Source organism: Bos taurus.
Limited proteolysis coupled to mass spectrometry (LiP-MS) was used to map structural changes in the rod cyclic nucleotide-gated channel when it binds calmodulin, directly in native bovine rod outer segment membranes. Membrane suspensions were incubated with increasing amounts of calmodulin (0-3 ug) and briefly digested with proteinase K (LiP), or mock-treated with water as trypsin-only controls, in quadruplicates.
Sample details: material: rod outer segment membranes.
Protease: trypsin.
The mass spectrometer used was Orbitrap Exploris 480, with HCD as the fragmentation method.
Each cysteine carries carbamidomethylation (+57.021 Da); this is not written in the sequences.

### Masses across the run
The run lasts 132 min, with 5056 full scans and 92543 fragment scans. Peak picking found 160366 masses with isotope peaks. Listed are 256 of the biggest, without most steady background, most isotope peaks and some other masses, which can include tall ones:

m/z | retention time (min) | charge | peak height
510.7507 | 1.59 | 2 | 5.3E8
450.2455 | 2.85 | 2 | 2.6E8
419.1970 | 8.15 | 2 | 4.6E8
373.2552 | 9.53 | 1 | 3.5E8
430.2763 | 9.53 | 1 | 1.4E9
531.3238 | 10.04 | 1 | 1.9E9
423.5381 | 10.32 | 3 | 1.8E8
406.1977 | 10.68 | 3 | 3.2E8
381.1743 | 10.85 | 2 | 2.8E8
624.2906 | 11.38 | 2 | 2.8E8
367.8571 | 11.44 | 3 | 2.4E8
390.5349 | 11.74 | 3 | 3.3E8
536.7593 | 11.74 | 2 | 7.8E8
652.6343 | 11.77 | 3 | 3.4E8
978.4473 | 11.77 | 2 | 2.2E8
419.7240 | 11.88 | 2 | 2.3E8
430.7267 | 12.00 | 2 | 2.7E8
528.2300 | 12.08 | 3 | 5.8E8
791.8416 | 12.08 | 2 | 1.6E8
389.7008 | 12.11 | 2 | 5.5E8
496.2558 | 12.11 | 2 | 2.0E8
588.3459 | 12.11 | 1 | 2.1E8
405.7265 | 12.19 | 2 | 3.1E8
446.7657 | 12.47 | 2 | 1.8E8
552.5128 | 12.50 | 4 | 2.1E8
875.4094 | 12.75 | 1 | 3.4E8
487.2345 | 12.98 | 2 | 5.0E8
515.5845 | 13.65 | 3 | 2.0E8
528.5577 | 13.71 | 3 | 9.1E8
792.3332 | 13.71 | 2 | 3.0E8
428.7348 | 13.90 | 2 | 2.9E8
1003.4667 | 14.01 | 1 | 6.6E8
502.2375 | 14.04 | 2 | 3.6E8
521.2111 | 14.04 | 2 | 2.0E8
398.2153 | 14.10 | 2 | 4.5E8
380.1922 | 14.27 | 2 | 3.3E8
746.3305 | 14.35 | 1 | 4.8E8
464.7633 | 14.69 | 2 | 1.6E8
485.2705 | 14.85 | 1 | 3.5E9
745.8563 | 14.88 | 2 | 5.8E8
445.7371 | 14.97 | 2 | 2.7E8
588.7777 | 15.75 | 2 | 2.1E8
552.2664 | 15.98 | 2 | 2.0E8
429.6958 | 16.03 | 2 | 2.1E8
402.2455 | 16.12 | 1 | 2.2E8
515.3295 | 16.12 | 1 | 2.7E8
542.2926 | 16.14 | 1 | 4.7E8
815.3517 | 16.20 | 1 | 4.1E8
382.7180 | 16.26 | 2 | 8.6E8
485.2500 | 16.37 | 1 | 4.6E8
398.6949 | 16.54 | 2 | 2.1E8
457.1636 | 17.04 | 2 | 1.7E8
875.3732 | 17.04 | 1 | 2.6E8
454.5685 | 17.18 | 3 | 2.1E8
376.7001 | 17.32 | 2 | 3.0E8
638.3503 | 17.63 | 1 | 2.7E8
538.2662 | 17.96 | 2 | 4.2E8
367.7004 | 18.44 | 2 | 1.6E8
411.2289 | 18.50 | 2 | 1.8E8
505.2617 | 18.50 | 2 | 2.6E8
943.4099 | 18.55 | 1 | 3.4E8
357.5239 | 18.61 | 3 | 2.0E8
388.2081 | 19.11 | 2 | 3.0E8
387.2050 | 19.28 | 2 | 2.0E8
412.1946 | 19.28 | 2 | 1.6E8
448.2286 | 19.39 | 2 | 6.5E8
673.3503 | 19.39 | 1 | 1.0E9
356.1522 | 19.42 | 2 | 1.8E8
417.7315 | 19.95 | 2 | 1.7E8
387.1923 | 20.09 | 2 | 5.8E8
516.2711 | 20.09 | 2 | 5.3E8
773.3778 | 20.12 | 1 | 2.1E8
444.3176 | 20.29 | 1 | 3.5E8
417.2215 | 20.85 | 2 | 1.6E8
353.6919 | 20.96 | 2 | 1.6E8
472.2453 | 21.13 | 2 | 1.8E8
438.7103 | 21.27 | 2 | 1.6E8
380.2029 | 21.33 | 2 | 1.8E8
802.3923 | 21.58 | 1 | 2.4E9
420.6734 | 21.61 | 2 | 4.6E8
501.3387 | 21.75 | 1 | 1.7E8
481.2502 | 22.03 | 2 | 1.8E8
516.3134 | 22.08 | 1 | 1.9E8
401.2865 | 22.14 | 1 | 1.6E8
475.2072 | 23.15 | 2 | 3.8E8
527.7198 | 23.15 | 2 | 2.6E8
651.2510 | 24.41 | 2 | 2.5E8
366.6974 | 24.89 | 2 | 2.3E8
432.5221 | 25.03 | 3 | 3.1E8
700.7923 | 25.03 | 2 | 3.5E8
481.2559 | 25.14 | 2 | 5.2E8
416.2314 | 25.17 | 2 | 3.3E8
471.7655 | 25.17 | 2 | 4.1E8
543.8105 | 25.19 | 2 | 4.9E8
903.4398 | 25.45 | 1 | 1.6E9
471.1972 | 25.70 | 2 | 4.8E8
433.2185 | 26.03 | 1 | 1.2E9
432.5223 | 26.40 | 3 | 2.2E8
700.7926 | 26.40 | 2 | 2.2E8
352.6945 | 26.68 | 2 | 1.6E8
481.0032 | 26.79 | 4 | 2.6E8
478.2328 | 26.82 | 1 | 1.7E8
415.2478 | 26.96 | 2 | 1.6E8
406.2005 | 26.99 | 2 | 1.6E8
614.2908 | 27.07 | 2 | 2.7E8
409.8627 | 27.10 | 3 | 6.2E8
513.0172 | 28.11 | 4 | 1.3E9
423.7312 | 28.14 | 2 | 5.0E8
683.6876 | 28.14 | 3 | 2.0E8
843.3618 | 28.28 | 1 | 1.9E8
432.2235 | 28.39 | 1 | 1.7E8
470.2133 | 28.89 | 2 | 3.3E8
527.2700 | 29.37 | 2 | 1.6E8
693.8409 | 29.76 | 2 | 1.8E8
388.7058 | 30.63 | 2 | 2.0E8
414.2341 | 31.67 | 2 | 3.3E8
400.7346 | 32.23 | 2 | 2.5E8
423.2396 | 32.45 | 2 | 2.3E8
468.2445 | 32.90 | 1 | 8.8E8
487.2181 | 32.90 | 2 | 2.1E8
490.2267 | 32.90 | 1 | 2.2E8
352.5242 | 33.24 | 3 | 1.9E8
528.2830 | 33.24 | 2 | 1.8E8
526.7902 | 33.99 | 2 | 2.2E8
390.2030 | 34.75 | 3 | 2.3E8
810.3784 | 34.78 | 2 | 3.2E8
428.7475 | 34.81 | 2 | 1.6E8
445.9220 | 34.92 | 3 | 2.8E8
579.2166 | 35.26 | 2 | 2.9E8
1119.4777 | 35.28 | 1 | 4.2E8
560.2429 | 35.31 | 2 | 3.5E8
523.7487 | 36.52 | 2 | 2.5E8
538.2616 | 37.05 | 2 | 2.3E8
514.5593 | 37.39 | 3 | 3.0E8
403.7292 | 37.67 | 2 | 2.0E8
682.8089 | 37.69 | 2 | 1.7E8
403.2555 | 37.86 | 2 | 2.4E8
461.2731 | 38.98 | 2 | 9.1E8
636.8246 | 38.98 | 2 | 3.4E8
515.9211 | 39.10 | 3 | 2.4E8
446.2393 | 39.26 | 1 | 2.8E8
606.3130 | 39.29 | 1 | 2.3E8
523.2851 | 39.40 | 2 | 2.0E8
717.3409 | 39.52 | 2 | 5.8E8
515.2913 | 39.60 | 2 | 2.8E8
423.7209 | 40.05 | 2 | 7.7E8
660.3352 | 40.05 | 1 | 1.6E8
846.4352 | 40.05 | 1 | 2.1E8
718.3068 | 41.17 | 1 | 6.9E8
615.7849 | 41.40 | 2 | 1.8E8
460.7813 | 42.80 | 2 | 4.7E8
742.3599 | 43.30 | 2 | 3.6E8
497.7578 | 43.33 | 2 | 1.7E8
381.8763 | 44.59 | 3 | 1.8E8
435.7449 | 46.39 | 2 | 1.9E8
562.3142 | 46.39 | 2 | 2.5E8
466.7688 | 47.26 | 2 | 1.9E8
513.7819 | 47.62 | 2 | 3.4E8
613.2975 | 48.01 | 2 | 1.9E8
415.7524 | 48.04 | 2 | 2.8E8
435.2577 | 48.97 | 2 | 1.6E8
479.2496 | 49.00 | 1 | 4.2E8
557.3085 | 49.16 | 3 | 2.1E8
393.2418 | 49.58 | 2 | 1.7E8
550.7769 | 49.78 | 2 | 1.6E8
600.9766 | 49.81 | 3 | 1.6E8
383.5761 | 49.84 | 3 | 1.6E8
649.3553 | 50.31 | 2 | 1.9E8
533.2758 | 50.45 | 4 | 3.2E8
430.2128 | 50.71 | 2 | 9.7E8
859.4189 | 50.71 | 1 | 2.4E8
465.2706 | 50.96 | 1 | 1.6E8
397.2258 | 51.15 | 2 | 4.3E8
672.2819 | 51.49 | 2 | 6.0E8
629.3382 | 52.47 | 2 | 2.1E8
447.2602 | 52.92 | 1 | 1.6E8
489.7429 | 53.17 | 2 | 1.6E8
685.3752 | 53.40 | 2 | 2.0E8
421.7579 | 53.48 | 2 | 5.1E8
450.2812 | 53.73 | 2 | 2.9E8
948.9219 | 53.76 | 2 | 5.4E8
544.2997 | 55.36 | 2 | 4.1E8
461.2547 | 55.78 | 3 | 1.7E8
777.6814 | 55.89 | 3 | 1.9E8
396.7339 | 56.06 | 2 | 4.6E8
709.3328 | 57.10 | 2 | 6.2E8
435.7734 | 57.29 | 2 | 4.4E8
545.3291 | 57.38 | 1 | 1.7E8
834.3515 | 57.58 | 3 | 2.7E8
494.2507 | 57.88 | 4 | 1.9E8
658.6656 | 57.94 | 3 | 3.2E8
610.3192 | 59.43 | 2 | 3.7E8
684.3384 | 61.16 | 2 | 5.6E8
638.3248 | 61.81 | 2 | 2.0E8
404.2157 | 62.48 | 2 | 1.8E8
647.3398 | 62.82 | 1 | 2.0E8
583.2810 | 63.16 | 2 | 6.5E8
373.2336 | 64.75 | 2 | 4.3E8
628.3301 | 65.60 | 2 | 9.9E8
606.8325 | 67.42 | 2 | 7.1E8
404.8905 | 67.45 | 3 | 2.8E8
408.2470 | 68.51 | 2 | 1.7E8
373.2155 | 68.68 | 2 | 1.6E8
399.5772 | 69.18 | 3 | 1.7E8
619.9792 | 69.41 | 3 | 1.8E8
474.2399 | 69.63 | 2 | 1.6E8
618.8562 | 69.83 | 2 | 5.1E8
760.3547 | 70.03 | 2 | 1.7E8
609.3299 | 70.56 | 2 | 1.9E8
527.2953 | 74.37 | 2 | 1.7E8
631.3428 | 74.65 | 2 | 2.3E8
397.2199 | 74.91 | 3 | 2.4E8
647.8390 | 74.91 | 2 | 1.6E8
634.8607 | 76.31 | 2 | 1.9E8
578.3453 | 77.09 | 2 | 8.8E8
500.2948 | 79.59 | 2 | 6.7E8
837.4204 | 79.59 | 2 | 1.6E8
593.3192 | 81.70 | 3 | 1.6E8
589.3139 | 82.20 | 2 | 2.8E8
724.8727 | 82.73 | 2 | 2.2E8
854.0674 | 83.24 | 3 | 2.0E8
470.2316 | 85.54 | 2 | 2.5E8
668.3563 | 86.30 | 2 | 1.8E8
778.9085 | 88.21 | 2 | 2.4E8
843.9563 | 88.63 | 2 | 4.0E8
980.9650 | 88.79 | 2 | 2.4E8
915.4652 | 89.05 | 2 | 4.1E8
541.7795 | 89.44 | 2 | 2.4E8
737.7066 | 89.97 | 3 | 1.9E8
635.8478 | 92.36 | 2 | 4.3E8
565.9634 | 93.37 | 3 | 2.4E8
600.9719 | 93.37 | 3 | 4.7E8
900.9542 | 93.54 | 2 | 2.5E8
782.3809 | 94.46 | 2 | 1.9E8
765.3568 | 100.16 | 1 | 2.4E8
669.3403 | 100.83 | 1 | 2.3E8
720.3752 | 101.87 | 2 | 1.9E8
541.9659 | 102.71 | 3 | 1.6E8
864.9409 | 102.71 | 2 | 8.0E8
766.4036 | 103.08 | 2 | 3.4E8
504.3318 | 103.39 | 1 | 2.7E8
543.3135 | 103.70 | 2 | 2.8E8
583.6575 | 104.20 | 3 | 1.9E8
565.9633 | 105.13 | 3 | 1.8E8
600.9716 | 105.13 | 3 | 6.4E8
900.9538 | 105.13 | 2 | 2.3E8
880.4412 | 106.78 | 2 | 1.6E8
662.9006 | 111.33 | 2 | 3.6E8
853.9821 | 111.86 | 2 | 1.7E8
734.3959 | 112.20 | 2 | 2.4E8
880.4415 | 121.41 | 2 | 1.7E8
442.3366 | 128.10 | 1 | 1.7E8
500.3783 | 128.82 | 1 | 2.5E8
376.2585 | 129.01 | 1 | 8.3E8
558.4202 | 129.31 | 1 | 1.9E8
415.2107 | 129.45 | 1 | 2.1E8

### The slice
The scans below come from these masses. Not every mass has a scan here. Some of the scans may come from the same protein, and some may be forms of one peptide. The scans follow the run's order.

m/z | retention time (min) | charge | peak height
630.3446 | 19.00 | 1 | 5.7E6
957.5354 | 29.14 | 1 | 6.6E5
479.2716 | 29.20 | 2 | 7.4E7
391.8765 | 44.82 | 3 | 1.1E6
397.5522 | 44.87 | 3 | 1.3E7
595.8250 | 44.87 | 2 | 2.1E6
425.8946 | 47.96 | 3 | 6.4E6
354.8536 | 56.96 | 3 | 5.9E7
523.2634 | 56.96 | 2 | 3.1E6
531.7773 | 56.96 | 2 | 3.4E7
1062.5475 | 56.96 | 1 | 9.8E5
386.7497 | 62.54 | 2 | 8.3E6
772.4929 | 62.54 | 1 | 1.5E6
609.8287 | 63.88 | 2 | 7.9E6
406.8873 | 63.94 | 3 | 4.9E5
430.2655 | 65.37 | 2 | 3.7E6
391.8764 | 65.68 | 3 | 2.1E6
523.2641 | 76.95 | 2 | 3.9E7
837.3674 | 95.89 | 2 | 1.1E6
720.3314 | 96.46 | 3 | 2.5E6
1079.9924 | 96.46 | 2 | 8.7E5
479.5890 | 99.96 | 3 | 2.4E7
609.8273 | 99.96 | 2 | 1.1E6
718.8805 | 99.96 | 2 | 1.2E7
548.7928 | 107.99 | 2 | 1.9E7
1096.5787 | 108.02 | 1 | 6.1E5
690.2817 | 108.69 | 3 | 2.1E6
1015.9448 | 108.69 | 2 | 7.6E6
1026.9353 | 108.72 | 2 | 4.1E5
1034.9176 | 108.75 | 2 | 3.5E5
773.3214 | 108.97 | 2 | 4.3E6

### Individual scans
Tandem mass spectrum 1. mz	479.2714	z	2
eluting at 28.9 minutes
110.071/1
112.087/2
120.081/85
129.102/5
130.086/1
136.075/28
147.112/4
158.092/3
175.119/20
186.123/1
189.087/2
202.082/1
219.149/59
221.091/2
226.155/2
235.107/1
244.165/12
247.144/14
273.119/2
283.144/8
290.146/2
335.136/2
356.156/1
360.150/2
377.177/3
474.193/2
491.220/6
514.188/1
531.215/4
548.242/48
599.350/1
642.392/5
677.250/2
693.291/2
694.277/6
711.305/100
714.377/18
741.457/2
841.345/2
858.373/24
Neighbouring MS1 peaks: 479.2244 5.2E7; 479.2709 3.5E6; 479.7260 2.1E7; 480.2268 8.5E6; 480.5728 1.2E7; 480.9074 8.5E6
Identified fragments: y1 +K = 147.11; y2 +P = 244.17; y6 = 741.46; b5 = 599.35; b6 +D = 714.38; y1-H2O = 129.10; y1-NH3 = 130.09; y2-H2O = 226.16; a2 = 189.09; immonium R-NH3 = 112.09
Match: SELIRDPK 75%
Source protein: Regulator of G-protein signaling 9 (RGS9, O46469), if the peptide is right

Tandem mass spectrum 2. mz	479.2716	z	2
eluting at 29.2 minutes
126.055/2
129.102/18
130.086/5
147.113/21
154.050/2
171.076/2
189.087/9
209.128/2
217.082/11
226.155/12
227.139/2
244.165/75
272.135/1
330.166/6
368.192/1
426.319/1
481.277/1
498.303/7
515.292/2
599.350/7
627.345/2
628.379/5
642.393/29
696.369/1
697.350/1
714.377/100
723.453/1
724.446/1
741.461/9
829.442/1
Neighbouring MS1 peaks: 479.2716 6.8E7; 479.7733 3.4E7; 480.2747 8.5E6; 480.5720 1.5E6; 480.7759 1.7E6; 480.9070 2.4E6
Identified fragments: y1 +K = 147.11; y2 +P = 244.17; y4 +RD = 515.29; y5 +I = 628.38; y6 +L = 741.46; b2 +SE = 217.08; b3 +L = 330.17; b5 +IR = 599.35; b6 +D = 714.38; y1-H2O = 129.10; y1-NH3 = 130.09; y2-H2O = 226.16; y2-NH3 = 227.14; y6-H2O = 723.45; b6-H2O = 696.37; b6-NH3 = 697.35; a2 = 189.09; RD internal = 272.14; LIRD internal = 498.30
Match: SELIRDPK 99%
Source protein: Regulator of G-protein signaling 9 (RGS9, O46469)

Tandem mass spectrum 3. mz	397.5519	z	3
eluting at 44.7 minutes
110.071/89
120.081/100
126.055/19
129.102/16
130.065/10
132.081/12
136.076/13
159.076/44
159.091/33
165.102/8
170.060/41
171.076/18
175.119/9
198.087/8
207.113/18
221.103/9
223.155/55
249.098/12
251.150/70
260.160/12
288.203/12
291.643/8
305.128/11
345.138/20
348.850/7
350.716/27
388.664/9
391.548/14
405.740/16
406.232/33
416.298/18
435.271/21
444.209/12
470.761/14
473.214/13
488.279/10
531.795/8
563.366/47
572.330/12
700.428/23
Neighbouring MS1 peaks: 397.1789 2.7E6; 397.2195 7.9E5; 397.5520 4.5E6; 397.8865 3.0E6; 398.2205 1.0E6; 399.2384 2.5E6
Identified fragments: y3 +LRK = 416.30; y4 +F = 563.37; y5 +H = 700.43; y5^2 = 350.72; y7^2 +FQ = 488.28; y8^2 +S = 531.80; y1-H2O = 129.10; y6-NH3^2 = 406.23; b2-H2O = 198.09; b4-H2O = 473.21; p-H2O^3 = 391.55; immonium H = 110.07; immonium F = 120.08
Match: QSFQHFLRK 99%
Source protein: Regulator of G-protein signaling 9 (RGS9, O46469)

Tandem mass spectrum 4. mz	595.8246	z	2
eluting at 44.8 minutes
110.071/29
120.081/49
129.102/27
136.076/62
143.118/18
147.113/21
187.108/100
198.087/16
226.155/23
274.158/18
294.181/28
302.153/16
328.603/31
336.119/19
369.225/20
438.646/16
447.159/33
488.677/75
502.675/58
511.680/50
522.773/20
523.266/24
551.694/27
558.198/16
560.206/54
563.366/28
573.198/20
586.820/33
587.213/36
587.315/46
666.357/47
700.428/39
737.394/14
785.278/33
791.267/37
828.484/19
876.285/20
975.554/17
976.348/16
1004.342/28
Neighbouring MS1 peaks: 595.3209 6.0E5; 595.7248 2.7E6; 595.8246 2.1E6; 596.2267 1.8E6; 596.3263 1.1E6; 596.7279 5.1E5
Identified fragments: y1 +K = 147.11; y4 +FLR = 563.37; y5 +H = 700.43; y6 +Q = 828.48; y7 +F = 975.55; b8^2 = 522.77; y1-H2O = 129.10; b2-H2O = 198.09; p-H2O^2 = 586.82; p-NH3^2 = 587.32; immonium H = 110.07; immonium F = 120.08
Match: QSFQHFLRK 99%
Source protein: Regulator of G-protein signaling 9 (RGS9, O46469)

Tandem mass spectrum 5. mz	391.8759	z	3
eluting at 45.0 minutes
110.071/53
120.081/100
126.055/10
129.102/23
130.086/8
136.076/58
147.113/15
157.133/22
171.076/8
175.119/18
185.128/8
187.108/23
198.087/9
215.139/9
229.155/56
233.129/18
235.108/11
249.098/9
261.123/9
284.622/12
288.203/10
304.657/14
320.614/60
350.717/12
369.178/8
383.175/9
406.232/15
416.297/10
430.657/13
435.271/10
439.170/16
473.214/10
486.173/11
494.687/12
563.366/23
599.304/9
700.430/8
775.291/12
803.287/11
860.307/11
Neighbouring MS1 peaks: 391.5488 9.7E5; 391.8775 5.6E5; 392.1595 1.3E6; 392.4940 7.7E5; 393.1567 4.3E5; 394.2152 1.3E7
Relative to scan 3, the neutral mass is about 17.03 Da lighter. Shared peaks include scan 3's y3, y4, y5 and y5^2.
Identified fragments: y1 +K = 147.11; y3 +LR = 416.30; y4 +F = 563.37; y5 +H = 700.43; y5^2 = 350.72; y1-H2O = 129.10; y1-NH3 = 130.09; y6-NH3^2 = 406.23; a2 = 171.08; immonium H = 110.07; immonium F = 120.08
Match: (-17.03)-QSFQHFLRK 95%
Source protein: Regulator of G-protein signaling 9 (RGS9, O46469)

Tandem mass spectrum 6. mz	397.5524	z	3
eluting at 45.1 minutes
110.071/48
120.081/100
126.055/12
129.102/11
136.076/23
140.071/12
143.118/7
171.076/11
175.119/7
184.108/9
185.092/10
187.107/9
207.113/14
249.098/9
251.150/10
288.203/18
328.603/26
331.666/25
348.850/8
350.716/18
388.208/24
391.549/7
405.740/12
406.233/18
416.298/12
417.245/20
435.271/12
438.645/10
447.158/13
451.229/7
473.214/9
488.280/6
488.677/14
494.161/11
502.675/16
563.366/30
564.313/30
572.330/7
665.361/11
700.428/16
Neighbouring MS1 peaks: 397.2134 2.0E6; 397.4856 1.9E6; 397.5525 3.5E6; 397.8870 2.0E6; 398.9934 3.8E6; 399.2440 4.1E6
Same precursor as scan 3 and at about the same time. Recurring here: that scan's y3, y4, y5, y5^2 and y7^2.
Identified fragments: y3 +LRK = 416.30; y4 +F = 563.37; y5 +H = 700.43; y5^2 = 350.72; y7^2 +FQ = 488.28; y1-H2O = 129.10; y6-NH3^2 = 406.23; b4-H2O = 473.21; p-H2O^3 = 391.55; immonium H = 110.07; immonium F = 120.08
Match: QSFQHFLRK 99%
Source protein: Regulator of G-protein signaling 9 (RGS9, O46469)

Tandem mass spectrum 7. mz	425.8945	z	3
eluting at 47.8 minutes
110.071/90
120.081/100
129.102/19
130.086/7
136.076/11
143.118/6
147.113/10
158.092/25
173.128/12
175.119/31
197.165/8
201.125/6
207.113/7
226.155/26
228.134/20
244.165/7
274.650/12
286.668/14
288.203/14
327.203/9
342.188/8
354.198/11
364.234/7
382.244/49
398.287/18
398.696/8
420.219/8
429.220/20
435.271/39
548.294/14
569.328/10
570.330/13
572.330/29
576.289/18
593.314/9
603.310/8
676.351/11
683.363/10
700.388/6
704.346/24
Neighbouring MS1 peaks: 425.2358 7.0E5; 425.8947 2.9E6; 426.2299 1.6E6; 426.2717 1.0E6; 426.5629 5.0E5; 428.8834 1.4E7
Identified fragments: y1 +R = 175.12; y2 +L = 288.20; y3 +F = 435.27; y4 +H = 572.33; y4^2 = 286.67; y5 +Q = 700.39; b3 +GRQ = 342.19; b4 +S = 429.22; b5 +F = 576.29; b6 +Q = 704.35; y1-NH3 = 158.09; y5-NH3 = 683.36; a5 = 548.29; a6 = 676.35; p-NH3^3 = 420.22; immonium H = 110.07; immonium F = 120.08
Match: GRQSFQHFLR 99%
Source protein: Regulator of G-protein signaling 9 (RGS9, O46469)

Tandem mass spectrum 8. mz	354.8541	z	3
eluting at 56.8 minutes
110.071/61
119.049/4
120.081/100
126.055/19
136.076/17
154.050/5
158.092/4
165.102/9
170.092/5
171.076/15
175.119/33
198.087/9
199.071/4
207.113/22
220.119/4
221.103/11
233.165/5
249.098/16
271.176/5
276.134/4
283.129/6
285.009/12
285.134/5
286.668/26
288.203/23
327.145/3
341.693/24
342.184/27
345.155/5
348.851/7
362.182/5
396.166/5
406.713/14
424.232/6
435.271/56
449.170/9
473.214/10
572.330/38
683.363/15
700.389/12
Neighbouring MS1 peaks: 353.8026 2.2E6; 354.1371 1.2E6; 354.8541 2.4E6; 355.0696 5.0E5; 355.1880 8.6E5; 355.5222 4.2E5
Compared with scan 3, the neutral mass is about 128.09 Da lighter. Shifted by that mass, divided by the ion's charge: that scan's y3 to 288.20 (y2 here), y4 to 435.27 (y3 here), y5 to 572.33 (y4 here), y5^2 to 286.67 (y4^2 here), y7^2 to 424.23 (y6^2 here).
Identified fragments: y1 +R = 175.12; y2 +L = 288.20; y3 +F = 435.27; y4 +H = 572.33; y4^2 = 286.67; y5 +Q = 700.39; y6^2 +F = 424.23; y1-NH3 = 158.09; y2-NH3 = 271.18; y5-NH3 = 683.36; y5-NH3^2 = 342.18; b2-H2O = 198.09; b2-NH3 = 199.07; b3-H2O = 345.16; b4-H2O = 473.21; p-H2O^3 = 348.85; FQ internal = 276.13; HF internal = 285.13; immonium H = 110.07; immonium F = 120.08
Match: QSFQHFLR 99%
Source protein: Regulator of G-protein signaling 9 (RGS9, O46469)

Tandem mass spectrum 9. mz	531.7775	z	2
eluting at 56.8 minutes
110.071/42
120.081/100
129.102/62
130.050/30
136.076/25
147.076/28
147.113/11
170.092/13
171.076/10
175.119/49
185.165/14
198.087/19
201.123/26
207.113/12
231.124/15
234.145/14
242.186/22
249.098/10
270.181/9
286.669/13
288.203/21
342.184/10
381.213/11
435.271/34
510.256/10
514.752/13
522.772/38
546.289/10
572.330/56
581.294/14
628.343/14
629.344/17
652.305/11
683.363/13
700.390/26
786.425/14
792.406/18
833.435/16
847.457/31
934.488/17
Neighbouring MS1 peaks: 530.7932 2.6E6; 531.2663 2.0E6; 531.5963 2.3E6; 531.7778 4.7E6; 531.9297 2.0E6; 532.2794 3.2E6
The same neutral mass as scan 8, in a different charge state and at about the same time. Shared peaks include scan 8's y1, y2, y3, y4, y4^2 and y5.
Identified fragments: y1 +R = 175.12; y2 +L = 288.20; y3 +F = 435.27; y4 +H = 572.33; y4^2 = 286.67; y5 +Q = 700.39; y6 +F = 847.46; y7 +S = 934.49; y5-NH3 = 683.36; y5-NH3^2 = 342.18; b2-H2O = 198.09; p-H2O^2 = 522.77; immonium H = 110.07; immonium F = 120.08
Match: QSFQHFLR 99%
Source protein: Regulator of G-protein signaling 9 (RGS9, O46469)
Likely also present: KHPDSSVNFAEFSK (3+), giving y1 = 147.11; y2 = 234.15; y3 = 381.21; y4 = 510.26; y5 = 581.29; b6 = 652.31

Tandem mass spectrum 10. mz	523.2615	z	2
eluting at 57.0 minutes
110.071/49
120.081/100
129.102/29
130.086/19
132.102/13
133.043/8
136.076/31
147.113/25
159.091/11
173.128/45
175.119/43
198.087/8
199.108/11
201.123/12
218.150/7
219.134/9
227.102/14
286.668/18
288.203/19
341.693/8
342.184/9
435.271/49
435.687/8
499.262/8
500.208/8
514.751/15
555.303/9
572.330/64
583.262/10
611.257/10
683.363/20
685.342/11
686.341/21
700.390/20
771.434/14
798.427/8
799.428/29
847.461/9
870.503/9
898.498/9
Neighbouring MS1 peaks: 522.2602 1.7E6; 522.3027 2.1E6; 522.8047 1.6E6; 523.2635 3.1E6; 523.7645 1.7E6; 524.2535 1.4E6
Against scan 9, this peptide measures about 17.03 Da lighter. Shared peaks include that scan's y1, y2, y3, y4, y4^2, y5 and y6.
Identified fragments: y1 +R = 175.12; y2 +L = 288.20; y3 +F = 435.27; y4 +H = 572.33; y4^2 = 286.67; y5 +Q = 700.39; y6 +F = 847.46; b5 = 611.26; y4-NH3 = 555.30; y5-NH3 = 683.36; y5-NH3^2 = 342.18; a5 = 583.26; p-NH3^2 = 514.75; immonium H = 110.07; immonium F = 120.08
Match: (-17.03)-QSFQHFLR 90%
Source protein: Regulator of G-protein signaling 9 (RGS9, O46469)

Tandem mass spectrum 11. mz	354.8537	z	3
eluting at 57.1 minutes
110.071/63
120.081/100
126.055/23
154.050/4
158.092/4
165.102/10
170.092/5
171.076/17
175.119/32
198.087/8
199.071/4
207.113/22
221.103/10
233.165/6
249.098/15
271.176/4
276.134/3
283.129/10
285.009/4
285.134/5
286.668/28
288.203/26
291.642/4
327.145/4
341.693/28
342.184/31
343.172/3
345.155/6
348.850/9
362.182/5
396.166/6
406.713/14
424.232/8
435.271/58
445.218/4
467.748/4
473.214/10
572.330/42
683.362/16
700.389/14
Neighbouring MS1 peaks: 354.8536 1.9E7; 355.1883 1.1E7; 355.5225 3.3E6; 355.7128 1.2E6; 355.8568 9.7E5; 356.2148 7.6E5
Same neutral mass as scan 9, at another charge and at about the same time. The peaks in common include that scan's y1, y2, y3, y4, y4^2 and y5.
Identified fragments: y1 +R = 175.12; y2 +L = 288.20; y3 +F = 435.27; y4 +H = 572.33; y4^2 = 286.67; y5 +Q = 700.39; y6^2 +F = 424.23; y7^2 +S = 467.75; y1-NH3 = 158.09; y2-NH3 = 271.18; y5-NH3 = 683.36; y5-NH3^2 = 342.18; b2-H2O = 198.09; b2-NH3 = 199.07; b3-H2O = 345.16; b4-H2O = 473.21; p-H2O^3 = 348.85; FQ internal = 276.13; HF internal = 285.13; immonium H = 110.07; immonium F = 120.08
Match: QSFQHFLR 99%
Source protein: Regulator of G-protein signaling 9 (RGS9, O46469)

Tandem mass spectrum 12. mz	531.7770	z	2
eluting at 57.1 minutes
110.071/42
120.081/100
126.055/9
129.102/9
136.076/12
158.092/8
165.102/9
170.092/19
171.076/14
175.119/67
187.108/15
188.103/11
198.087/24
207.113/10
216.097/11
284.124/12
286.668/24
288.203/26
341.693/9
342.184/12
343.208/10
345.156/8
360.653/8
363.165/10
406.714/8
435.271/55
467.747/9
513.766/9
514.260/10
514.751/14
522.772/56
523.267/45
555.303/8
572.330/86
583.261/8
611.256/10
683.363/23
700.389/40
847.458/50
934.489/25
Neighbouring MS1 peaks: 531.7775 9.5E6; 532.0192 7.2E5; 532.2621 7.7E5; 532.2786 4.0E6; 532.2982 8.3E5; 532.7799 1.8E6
Same neutral mass as scan 11, in a different charge state and at about the same time. The peaks in common include scan 11's y1, y2, y3, y4, y4^2, y5 and y7^2.
Identified fragments: y1 +R = 175.12; y2 +L = 288.20; y3 +F = 435.27; y4 +H = 572.33; y4^2 = 286.67; y5 +Q = 700.39; y6 +F = 847.46; y7 +S = 934.49; y7^2 = 467.75; b2 +QS = 216.10; b3 +F = 363.17; y1-NH3 = 158.09; y4-NH3 = 555.30; y5-NH3 = 683.36; y5-NH3^2 = 342.18; b2-H2O = 198.09; b3-H2O = 345.16; b5-NH3 = 611.26; a2 = 188.10; p-H2O^2 = 522.77; p-NH3^2 = 523.27; immonium H = 110.07; immonium F = 120.08
Match: QSFQHFLR 99%
Source protein: Regulator of G-protein signaling 9 (RGS9, O46469)

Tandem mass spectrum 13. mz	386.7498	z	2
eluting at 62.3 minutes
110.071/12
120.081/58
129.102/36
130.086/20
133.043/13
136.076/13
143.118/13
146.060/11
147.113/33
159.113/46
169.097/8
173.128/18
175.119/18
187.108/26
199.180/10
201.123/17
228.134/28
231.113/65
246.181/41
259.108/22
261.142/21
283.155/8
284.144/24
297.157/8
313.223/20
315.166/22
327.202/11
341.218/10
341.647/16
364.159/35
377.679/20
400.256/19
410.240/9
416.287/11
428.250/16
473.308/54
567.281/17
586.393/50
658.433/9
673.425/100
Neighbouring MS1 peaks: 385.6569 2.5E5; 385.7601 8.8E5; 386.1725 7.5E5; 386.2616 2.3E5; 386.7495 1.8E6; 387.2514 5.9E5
Identified fragments: y1 +K = 147.11; y2 +V = 246.18; y4 +GI = 416.29; y5 +G = 473.31; y6 +L = 586.39; y7 +S = 673.43; b2 +VS = 187.11; y1-H2O = 129.10; y1-NH3 = 130.09; b2-H2O = 169.10; a2 = 159.11; LGG internal = 228.13; SLGG internal = 315.17; GGIV internal = 327.20; LGGI internal = 341.22
Match: VSLGGIVK 99%
Source protein: Regulator of G-protein signaling 9 (RGS9, O46469)

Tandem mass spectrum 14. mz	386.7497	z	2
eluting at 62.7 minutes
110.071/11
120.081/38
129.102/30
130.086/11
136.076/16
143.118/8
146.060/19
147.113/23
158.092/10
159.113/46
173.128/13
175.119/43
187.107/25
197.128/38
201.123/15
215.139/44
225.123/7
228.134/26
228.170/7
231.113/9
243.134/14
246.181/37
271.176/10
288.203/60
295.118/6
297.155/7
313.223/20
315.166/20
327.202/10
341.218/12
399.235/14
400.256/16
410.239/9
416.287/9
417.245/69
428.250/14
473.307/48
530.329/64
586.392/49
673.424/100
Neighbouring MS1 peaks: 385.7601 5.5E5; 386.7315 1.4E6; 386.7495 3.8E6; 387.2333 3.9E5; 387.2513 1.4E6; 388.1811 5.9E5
The same precursor as scan 13 and at about the same time. The peaks in common include scan 13's b2, y1, y2, y4, y5, y6 and y7.
Identified fragments: y1 +K = 147.11; y2 +V = 246.18; y4 +GI = 416.29; y5 +G = 473.31; y6 +L = 586.39; y7 +S = 673.42; b2 +VS = 187.11; y1-H2O = 129.10; y1-NH3 = 130.09; y2-H2O = 228.17; a2 = 159.11; LGG internal = 228.13; SLGG internal = 315.17; GGIV internal = 327.20; LGGI internal = 341.22
Match: VSLGGIVK 99%
Source protein: Regulator of G-protein signaling 9 (RGS9, O46469)

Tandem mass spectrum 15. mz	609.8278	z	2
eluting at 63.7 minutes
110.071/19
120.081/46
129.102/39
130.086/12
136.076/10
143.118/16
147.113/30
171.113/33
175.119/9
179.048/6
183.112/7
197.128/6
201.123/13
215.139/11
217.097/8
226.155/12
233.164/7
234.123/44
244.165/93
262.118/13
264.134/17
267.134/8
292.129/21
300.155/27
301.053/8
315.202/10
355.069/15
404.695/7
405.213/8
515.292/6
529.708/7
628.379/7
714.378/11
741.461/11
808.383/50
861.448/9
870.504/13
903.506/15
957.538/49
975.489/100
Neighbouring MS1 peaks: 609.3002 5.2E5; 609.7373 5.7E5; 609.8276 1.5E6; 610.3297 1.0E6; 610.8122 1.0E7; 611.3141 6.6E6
Compared with scan 2, the neutral mass is about 261.11 Da heavier. Recurring here: that scan's y1, y2, y4, y5 and y6. Shifted by that mass: scan 2's b6 to 975.49 (b8 here).
Identified fragments: y1 +K = 147.11; y2 +P = 244.17; y4 +RD = 515.29; y5 +I = 628.38; y6 +L = 741.46; y7 +E = 870.50; y8 +S = 957.54; b2 +NF = 262.12; b8 = 975.49; y1-H2O = 129.10; y1-NH3 = 130.09; y2-H2O = 226.16; a2 = 234.12; immonium F = 120.08
Match: NFSELIRDPK 99%
Source protein: Regulator of G-protein signaling 9 (RGS9, O46469)

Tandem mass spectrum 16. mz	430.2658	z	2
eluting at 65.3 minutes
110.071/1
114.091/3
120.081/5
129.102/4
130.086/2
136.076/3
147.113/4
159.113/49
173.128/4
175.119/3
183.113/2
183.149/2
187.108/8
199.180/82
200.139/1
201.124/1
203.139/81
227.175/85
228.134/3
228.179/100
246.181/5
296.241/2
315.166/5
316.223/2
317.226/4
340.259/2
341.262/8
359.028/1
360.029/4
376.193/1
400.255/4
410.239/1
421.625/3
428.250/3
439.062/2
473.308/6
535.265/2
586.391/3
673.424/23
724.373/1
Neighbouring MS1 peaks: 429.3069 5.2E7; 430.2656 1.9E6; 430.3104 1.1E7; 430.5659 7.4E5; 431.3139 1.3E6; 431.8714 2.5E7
Against scan 13, the neutral mass is about 87.03 Da heavier. Recurring here: that scan's y1, y2, y5, y6 and y7.
Identified fragments: y1 +K = 147.11; y2 +V = 246.18; y5 +GGI = 473.31; y6 +L = 586.39; y7 +S = 673.42; b2 +SV = 187.11; y1-H2O = 129.10; y1-NH3 = 130.09; a2 = 159.11
Match: SVSLGGIVK 85%
Source protein: Regulator of G-protein signaling 9 (RGS9, O46469)

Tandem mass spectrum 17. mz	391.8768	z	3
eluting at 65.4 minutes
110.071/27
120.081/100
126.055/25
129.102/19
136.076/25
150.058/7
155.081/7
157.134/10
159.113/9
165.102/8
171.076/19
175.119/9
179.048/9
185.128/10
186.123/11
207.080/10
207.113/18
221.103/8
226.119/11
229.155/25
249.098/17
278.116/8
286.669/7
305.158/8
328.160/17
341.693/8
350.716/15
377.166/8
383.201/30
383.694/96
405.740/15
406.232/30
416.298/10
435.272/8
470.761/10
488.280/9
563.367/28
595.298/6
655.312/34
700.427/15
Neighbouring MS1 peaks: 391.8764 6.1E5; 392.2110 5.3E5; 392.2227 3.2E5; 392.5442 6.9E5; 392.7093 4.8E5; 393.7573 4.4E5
The same precursor as scan 5, but 20 min later. Recurring here: that scan's y3, y4, y5 and y5^2.
Identified fragments: y3 +LRK = 416.30; y4 +F = 563.37; y5 +H = 700.43; y5^2 = 350.72; y7^2 +FQ = 488.28; y1-H2O = 129.10; y6-NH3^2 = 406.23; a2 = 171.08; immonium H = 110.07; immonium F = 120.08
Match: (-17.03)-QSFQHFLRK 99%
Source protein: Regulator of G-protein signaling 9 (RGS9, O46469)

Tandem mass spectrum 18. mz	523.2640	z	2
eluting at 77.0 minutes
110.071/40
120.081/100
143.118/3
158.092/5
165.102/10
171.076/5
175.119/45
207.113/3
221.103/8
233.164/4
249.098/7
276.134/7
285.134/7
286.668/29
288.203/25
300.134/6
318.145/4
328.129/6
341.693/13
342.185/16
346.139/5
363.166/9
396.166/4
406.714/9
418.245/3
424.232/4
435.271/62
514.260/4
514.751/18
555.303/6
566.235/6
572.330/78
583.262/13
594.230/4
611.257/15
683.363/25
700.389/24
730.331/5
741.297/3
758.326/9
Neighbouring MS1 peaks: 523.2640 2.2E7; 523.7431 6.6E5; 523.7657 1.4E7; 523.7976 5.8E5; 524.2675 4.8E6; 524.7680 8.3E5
The same precursor as scan 10, but 20 min later. Shared peaks include that scan's b5, y1, y2, y3, y4, y4^2 and y5.
Identified fragments: y1 +R = 175.12; y2 +L = 288.20; y3 +F = 435.27; y4 +H = 572.33; y4^2 = 286.67; y5 +Q = 700.39; y6^2 +F = 424.23; b3 +(-17.03)-QSF = 346.14; b5 +QH = 611.26; b6 +F = 758.33; y1-NH3 = 158.09; y3-NH3 = 418.25; y4-NH3 = 555.30; y5-NH3 = 683.36; y5-NH3^2 = 342.19; b3-H2O = 328.13; b5-NH3 = 594.23; b6-NH3 = 741.30; a2 = 171.08; a3 = 318.15; a5 = 583.26; a6 = 730.33; p-H2O^2 = 514.26; p-NH3^2 = 514.75; FQ internal = 276.13; HF internal = 285.13; SFQ internal = 363.17; immonium H = 110.07; immonium F = 120.08
Match: (-17.03)-QSFQHFLR 99%
Source protein: Regulator of G-protein signaling 9 (RGS9, O46469)

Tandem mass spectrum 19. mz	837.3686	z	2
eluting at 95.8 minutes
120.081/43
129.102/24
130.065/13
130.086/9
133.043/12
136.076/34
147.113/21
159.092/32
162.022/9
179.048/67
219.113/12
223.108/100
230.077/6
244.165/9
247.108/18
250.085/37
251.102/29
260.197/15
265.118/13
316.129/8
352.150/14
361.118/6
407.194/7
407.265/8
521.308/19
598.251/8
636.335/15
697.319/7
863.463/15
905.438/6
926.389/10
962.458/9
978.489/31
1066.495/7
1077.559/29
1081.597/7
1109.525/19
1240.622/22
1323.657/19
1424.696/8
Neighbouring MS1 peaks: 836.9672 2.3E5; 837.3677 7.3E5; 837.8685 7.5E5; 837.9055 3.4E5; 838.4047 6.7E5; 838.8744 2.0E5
Identified fragments: y1 +C = 179.05; y2 +A = 250.09; b8 = 905.44; b9 +G = 962.46; b10 +F = 1109.53; y3-H2O = 361.12; immonium F = 120.08; immonium C(cam) = 133.04; immonium W = 159.09
Match: KEFSGENLGFWEAC 90%
Source protein: Regulator of G-protein signaling 9 (RGS9, O46469)

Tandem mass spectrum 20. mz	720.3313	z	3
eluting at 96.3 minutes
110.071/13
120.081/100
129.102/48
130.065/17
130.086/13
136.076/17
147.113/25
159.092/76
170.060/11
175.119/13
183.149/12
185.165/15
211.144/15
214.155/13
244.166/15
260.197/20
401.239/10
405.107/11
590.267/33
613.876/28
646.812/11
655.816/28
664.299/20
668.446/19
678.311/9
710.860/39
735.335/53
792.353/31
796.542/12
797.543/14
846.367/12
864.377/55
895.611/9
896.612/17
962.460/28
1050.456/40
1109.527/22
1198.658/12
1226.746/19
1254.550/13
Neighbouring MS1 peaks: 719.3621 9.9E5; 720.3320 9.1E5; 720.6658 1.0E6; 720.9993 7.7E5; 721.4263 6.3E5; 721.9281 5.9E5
Compared with scan 19, the neutral mass is about 485.25 Da heavier. Recurring here: scan 19's b9 and b10. Moved by the same mass: that scan's y1 to 664.30 (y5 here), y2 to 735.34 (y6 here).
Identified fragments: y1 +K = 147.11; y2 +L = 260.20; y5 +CED = 664.30; y6 +A = 735.34; y7 +E = 864.38; y8 +W = 1050.46; y10 +GF = 1254.55; b6 = 678.31; b7 +N = 792.35; b9 +LG = 962.46; b10 +F = 1109.53; y1-H2O = 129.10; y1-NH3 = 130.09; y7-H2O = 846.37; CED internal = 405.11; immonium F = 120.08; immonium W = 159.09
Match: KEFSGENLGFWEACEDLK 99%
Source protein: Regulator of G-protein signaling 9 (RGS9, O46469)

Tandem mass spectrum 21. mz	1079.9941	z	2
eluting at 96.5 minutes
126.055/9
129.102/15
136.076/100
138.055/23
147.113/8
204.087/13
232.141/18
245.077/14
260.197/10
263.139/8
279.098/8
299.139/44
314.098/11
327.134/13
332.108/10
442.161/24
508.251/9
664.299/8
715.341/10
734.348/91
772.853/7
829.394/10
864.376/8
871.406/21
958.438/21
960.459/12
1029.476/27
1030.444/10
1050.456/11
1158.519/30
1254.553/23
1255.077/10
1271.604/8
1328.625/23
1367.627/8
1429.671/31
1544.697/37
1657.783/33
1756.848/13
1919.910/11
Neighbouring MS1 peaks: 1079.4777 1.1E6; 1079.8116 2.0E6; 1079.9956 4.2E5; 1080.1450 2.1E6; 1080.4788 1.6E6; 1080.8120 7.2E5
Same neutral mass as scan 20, in a different charge state and at about the same time. Recurring here: scan 20's y1, y2, y5, y7, y8 and y10.
Identified fragments: y1 +K = 147.11; y2 +L = 260.20; y5 +CED = 664.30; y7 +EA = 864.38; y8 +W = 1050.46; y10 +GF = 1254.55; y11 +L = 1367.63; y1-H2O = 129.10
Match: KEFSGENLGFWEACEDLK 90%
Source protein: Regulator of G-protein signaling 9 (RGS9, O46469)

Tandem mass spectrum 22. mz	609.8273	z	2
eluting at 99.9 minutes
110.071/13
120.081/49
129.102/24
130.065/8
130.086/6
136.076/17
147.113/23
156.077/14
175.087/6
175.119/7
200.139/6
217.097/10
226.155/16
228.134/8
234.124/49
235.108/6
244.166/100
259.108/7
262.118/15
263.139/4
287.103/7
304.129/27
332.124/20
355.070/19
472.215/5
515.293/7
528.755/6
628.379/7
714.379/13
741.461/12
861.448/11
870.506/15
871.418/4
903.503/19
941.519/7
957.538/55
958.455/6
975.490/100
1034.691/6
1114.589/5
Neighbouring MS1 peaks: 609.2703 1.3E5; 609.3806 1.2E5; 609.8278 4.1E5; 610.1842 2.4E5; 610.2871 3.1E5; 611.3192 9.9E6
The same precursor as scan 15, but 36 min later. Recurring here: scan 15's b8, y1, y2, y4, y5, y6, y7 and y8.
Identified fragments: y1 +K = 147.11; y2 +P = 244.17; y4 +RD = 515.29; y5 +I = 628.38; y6 +L = 741.46; y7 +E = 870.51; y8 +S = 957.54; b2 +NF = 262.12; b8 = 975.49; y1-H2O = 129.10; y1-NH3 = 130.09; y2-H2O = 226.16; b3-NH3 = 332.12; b8-NH3 = 958.46; a2 = 234.12; FS-H2O internal = 217.10; FS internal = 235.11; immonium F = 120.08
Match: NFSELIRDPK 99%
Source protein: Regulator of G-protein signaling 9 (RGS9, O46469)

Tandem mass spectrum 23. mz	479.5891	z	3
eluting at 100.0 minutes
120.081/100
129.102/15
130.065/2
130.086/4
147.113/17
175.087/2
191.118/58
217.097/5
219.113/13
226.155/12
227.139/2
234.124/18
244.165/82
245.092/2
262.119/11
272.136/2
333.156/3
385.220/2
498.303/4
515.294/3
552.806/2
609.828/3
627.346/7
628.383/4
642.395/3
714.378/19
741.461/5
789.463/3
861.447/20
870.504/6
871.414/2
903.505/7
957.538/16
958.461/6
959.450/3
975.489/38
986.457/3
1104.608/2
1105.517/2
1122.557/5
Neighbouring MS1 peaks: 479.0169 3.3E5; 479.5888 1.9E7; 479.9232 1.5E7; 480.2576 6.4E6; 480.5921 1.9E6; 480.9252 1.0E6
Relative to scan 15, the neutral mass is about 218.10 Da heavier. The peaks in common include that scan's y1, y2, y4, y5, y6, y7 and y8.
Identified fragments: y1 +K = 147.11; y2 +P = 244.17; y4 +RD = 515.29; y5 +I = 628.38; y6 +L = 741.46; y7 +E = 870.50; y8 +S = 957.54; y9 +F = 1104.61; y9^2 = 552.81; y10^2 +N = 609.83; b2 +AF = 219.11; b3 +N = 333.16; y1-H2O = 129.10; y1-NH3 = 130.09; y2-H2O = 226.16; y2-NH3 = 227.14; a2 = 191.12; FN-CO internal = 234.12; FN internal = 262.12; RD internal = 272.14; IRD internal = 385.22; LIRD internal = 498.30; immonium F = 120.08
Match: AFNFSELIRDPK 99%
Source protein: Regulator of G-protein signaling 9 (RGS9, O46469)

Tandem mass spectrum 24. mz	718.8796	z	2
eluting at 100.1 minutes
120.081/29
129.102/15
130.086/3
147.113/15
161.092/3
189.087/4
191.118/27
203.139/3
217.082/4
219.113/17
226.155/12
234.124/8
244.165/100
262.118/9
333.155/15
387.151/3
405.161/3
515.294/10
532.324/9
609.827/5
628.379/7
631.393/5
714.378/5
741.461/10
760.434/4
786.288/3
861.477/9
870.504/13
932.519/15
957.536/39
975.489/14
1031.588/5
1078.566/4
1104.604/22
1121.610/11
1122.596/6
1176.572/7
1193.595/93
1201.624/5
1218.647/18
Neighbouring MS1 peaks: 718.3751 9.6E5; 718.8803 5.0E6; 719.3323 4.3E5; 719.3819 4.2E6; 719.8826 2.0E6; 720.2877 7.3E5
Same neutral mass as scan 23, in a different charge state and at about the same time. The peaks in common include scan 23's y2, y4, y5, y6, y7, y8, y9 and y10^2.
Identified fragments: y1 +K = 147.11; y2 +P = 244.17; y4 +RD = 515.29; y5 +I = 628.38; y6 +L = 741.46; y7 +E = 870.50; y8 +S = 957.54; y9 +F = 1104.60; y10 +N = 1218.65; y10^2 = 609.83; b2 +AF = 219.11; b3 +N = 333.16; b9 = 1078.57; b10 +D = 1193.60; y1-H2O = 129.10; y1-NH3 = 130.09; y2-H2O = 226.16; y10-NH3 = 1201.62; b10-NH3 = 1176.57; a2 = 191.12; SE-CO internal = 189.09; SE internal = 217.08; FN-CO internal = 234.12; FN internal = 262.12; immonium F = 120.08
Match: AFNFSELIRDPK 99%
Source protein: Regulator of G-protein signaling 9 (RGS9, O46469)

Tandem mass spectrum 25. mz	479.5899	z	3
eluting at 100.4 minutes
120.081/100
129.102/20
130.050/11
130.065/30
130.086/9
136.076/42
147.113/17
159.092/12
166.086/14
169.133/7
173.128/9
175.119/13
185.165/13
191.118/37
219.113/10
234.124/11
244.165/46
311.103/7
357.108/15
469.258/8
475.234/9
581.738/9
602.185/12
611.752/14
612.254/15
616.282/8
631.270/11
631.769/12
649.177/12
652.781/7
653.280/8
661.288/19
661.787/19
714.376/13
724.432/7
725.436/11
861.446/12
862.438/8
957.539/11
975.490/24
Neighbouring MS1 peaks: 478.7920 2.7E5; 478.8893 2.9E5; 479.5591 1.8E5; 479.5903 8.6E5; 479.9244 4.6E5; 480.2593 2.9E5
Same precursor as scan 23 and at about the same time. The peaks in common include that scan's b2, y1, y2 and y8.
Identified fragments: y1 +K = 147.11; y2 +P = 244.17; y8 = 957.54; b2 +AF = 219.11; y1-H2O = 129.10; y1-NH3 = 130.09; y6-NH3 = 724.43; a2 = 191.12; immonium F = 120.08
Match: AFNFSELIRDPK 75%
Source protein: Regulator of G-protein signaling 9 (RGS9, O46469), if the peptide is right

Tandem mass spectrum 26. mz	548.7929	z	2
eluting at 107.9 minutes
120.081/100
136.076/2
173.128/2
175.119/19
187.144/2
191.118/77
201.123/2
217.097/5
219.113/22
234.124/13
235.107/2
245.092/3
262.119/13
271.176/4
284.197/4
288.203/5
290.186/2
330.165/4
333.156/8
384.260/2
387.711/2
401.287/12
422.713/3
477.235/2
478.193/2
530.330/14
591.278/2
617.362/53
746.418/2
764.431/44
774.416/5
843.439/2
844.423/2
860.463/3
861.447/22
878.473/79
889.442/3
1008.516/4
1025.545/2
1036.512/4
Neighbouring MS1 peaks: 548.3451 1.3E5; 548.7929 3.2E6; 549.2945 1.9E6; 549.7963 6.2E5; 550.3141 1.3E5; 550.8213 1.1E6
Relative to scan 24, the neutral mass is about 340.17 Da lighter. Recurring here: that scan's b2 and b3. Moved by the same mass: scan 24's y4 to 175.12 (y1 here), y5 to 288.20 (y2 here), y6 to 401.29 (y3 here), y7 to 530.33 (y4 here), y8 to 617.36 (y5 here).
Identified fragments: y1 +R = 175.12; y2 +I = 288.20; y3 +L = 401.29; y4 +E = 530.33; y5 +S = 617.36; y6 +F = 764.43; y7 +N = 878.47; y8 +F = 1025.55; b2 +AF = 219.11; b3 +N = 333.16; y2-NH3 = 271.18; y3-NH3 = 384.26; y6-H2O = 746.42; y7-H2O = 860.46; y7-NH3 = 861.45; y8-NH3 = 1008.52; a2 = 191.12; FS-H2O internal = 217.10; FN-CO internal = 234.12; FS internal = 235.11; FN internal = 262.12; SEL internal = 330.17; FSEL internal = 477.24; NFSE internal = 478.19; immonium F = 120.08
Match: AFNFSELIR 99%
Source protein: Regulator of G-protein signaling 9 (RGS9, O46469)

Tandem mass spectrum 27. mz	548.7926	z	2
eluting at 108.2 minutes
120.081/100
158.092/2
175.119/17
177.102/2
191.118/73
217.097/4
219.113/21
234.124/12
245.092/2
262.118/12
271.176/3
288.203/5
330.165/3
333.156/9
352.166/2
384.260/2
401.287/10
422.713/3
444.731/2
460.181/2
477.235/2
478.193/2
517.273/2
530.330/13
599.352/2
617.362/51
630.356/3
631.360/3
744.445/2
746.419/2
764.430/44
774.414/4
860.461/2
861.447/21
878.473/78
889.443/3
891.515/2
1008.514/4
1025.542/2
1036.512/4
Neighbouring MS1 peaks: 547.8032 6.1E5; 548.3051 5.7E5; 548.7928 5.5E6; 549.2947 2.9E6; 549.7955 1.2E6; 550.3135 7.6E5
Same precursor as scan 26 and at about the same time. Shared peaks include scan 26's y1, y2, y3, y4, y5, y6, y7 and y8.
Identified fragments: y1 +R = 175.12; y2 +I = 288.20; y3 +L = 401.29; y4 +E = 530.33; y5 +S = 617.36; y6 +F = 764.43; y7 +N = 878.47; y8 +F = 1025.54; b2 +AF = 219.11; b3 +N = 333.16; y1-NH3 = 158.09; y2-NH3 = 271.18; y3-NH3 = 384.26; y5-H2O = 599.35; y6-H2O = 746.42; y7-H2O = 860.46; y7-NH3 = 861.45; y8-NH3 = 1008.51; a2 = 191.12; FN-CO internal = 234.12; FN internal = 262.12; SEL internal = 330.17; FSEL internal = 477.24; NFSE internal = 478.19; immonium F = 120.08
Match: AFNFSELIR 99%
Source protein: Regulator of G-protein signaling 9 (RGS9, O46469)

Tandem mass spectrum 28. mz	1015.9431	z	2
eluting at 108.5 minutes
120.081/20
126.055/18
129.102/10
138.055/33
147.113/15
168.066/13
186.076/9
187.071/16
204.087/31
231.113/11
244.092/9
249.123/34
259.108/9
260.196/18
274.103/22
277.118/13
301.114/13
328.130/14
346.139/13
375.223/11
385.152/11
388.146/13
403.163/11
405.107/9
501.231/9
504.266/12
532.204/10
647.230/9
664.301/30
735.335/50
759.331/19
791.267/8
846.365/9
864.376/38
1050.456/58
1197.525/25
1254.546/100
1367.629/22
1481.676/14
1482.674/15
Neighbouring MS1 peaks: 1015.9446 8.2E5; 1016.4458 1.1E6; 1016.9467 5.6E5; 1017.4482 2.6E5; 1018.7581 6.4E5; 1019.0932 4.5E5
Compared with scan 20, the neutral mass is about 128.10 Da lighter. The peaks in common include that scan's y1, y2, y5, y6, y7, y8 and y10.
Identified fragments: y1 +K = 147.11; y2 +L = 260.20; y3 +D = 375.22; y4 +E = 504.27; y5 +C = 664.30; y6 +A = 735.34; y7 +E = 864.38; y8 +W = 1050.46; y9 +F = 1197.53; y10 +G = 1254.55; y11 +L = 1367.63; y12 +N = 1481.68; b2 +EF = 277.12; y1-H2O = 129.10; y7-H2O = 846.37; b2-H2O = 259.11; b3-H2O = 346.14; b4-H2O = 403.16; b5-H2O = 532.20; b6-NH3 = 647.23; b7-H2O = 759.33; a2 = 249.12; GE internal = 187.07; EN internal = 244.09; SGE internal = 274.10; GEN internal = 301.11; SGEN internal = 388.15; CED internal = 405.11; immonium F = 120.08; y12 13C = 1482.67
Match: EFSGENLGFWEACEDLK 99%
Source protein: Regulator of G-protein signaling 9 (RGS9, O46469)

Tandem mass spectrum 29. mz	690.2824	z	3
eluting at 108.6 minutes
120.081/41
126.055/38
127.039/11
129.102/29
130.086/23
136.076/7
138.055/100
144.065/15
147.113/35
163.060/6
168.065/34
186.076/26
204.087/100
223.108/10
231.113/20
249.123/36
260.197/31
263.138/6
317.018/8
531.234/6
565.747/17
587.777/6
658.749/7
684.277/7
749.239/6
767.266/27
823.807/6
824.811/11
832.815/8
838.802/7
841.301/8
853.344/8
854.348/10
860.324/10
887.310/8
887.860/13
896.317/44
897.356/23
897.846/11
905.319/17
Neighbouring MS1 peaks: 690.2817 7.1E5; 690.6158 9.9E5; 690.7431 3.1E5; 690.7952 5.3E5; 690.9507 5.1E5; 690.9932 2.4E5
Identified fragments: y1 +K = 147.11; y2 +L = 260.20; y14^2 = 853.34; y1-H2O = 129.10; y1-NH3 = 130.09; y15-H2O^2 = 887.86; a2 = 249.12; p-H2O^3 = 684.28; immonium F = 120.08
Match: EFSGENLGFWEACEDLK plus a potassium ion in place of a proton (+37.956 Da), site not determined 40%
Source protein: Regulator of G-protein signaling 9 (RGS9, O46469), if the peptide is right

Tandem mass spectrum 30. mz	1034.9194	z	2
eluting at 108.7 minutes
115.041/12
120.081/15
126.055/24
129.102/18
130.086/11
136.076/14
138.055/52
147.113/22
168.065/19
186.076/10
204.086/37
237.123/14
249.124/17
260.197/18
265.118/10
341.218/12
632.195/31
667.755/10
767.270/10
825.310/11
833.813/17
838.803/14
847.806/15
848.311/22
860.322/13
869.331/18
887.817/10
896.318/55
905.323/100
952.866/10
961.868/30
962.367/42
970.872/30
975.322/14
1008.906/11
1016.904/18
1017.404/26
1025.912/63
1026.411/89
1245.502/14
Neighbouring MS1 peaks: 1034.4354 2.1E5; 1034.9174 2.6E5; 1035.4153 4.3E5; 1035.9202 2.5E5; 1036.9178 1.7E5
Identified fragments: no ion series assigned
Match: unknown

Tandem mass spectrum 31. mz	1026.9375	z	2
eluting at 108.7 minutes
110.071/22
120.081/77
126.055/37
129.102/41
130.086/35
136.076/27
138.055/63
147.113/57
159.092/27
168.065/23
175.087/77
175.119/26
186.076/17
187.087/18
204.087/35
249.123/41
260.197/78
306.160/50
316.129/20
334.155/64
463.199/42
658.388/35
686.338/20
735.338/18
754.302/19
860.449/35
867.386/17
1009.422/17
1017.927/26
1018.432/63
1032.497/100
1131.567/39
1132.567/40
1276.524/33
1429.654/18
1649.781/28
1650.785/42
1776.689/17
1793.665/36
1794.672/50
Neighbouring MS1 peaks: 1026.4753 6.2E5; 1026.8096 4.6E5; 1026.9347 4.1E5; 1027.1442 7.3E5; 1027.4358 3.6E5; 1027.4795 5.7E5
Identified fragments: y1 +K = 147.11; y2 +L = 260.20; y6 = 735.34; y10 = 1276.52; b15 = 1793.67; y1-H2O = 129.10; y1-NH3 = 130.09; a2 = 249.12; p-H2O^2 = 1017.93; p-NH3^2 = 1018.43; immonium F = 120.08; immonium W = 159.09; b15 13C = 1794.67
Match: EFSGENLGFWEACEDLK with a sodium ion in place of a proton (+21.982 Da) (unlocalised) 40%
Source protein: Regulator of G-protein signaling 9 (RGS9, O46469), if the peptide is right

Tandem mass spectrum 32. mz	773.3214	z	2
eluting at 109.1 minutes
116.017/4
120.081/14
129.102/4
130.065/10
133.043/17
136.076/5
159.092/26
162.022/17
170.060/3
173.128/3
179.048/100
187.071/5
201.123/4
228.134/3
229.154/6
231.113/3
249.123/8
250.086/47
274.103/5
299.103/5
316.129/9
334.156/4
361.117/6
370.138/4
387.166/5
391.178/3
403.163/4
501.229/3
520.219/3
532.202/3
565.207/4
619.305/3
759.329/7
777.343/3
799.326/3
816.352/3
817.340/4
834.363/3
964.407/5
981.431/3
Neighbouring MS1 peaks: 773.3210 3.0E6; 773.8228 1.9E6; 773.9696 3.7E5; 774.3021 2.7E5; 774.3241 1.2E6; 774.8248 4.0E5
Against scan 19, this peptide measures about 128.09 Da lighter. Recurring here: scan 19's y1 and y2. Moved by the same mass: that scan's b8 to 777.34 (b7 here), b9 to 834.36 (b8 here), b10 to 981.43 (b9 here).
Identified fragments: y1 +C = 179.05; y2 +A = 250.09; y4 +WE = 565.21; b7 = 777.34; b8 +G = 834.36; b9 +F = 981.43; y3-H2O = 361.12; b4-H2O = 403.16; b5-H2O = 532.20; b7-H2O = 759.33; b8-H2O = 816.35; b8-NH3 = 817.34; b9-NH3 = 964.41; a2 = 249.12; GE internal = 187.07; NL internal = 228.13; SGE internal = 274.10; WE internal = 316.13; FW internal = 334.16; WEA internal = 387.17; GFW internal = 391.18; GFWE internal = 520.22; immonium F = 120.08; immonium C(cam) = 133.04; immonium W = 159.09
Match: EFSGENLGFWEAC 90%
Source protein: Regulator of G-protein signaling 9 (RGS9, O46469)

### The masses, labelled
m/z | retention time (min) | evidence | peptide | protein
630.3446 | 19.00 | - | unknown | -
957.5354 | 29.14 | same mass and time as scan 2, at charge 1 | SELIRDPK | RGS9
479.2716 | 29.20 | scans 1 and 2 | SELIRDPK | RGS9
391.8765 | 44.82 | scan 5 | (-17.03)-QSFQHFLRK | RGS9
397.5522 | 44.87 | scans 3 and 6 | QSFQHFLRK | RGS9
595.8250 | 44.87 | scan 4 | QSFQHFLRK | RGS9
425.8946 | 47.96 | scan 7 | GRQSFQHFLR | RGS9
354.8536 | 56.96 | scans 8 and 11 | QSFQHFLR | RGS9
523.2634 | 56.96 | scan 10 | (-17.03)-QSFQHFLR | RGS9
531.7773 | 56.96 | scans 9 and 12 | QSFQHFLR | RGS9
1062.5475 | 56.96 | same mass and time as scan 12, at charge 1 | QSFQHFLR | RGS9
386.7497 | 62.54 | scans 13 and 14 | VSLGGIVK | RGS9
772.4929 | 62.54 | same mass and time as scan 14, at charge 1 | VSLGGIVK | RGS9
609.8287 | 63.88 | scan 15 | NFSELIRDPK | RGS9
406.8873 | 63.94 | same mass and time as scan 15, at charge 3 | NFSELIRDPK | RGS9
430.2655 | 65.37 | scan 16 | SVSLGGIVK | RGS9
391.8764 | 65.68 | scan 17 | (-17.03)-QSFQHFLRK | RGS9
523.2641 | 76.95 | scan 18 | (-17.03)-QSFQHFLR | RGS9
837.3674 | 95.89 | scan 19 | KEFSGENLGFWEAC | RGS9
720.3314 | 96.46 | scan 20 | KEFSGENLGFWEACEDLK | RGS9
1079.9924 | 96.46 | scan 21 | KEFSGENLGFWEACEDLK | RGS9
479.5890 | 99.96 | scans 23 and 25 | AFNFSELIRDPK | RGS9
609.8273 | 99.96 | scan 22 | NFSELIRDPK | RGS9
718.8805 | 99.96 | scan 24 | AFNFSELIRDPK | RGS9
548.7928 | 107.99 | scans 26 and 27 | AFNFSELIR | RGS9
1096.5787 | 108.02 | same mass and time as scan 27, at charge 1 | AFNFSELIR | RGS9
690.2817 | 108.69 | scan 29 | EFSGENLGFWEACEDLK and a potassium ion in place of a proton (+37.956 Da), position not fixed by the fragments (only a guess) | RGS9, if the peptide is right
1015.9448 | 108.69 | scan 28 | EFSGENLGFWEACEDLK | RGS9
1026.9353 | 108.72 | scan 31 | EFSGENLGFWEACEDLK with a sodium ion in place of a proton (+21.982 Da) (unlocalised) (only a guess) | RGS9, if the peptide is right
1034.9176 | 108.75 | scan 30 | unknown | -
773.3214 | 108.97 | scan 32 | EFSGENLGFWEAC | RGS9

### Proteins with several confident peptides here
- Scans 2, 3, 4, 5, 6, 7, 8, 9, 10, 11, 12, 13, 14, 15, 16, 17, 18, 19, 20, 21, 22, 23, 24, 26, 27, 28 and 32: 13 peptides of Regulator of G-protein signaling 9 (RGS9, O46469). These scans cover residues 241-249 and 297-336 of its 484 residues. Scans 1, 25, 29 and 31 may belong here too.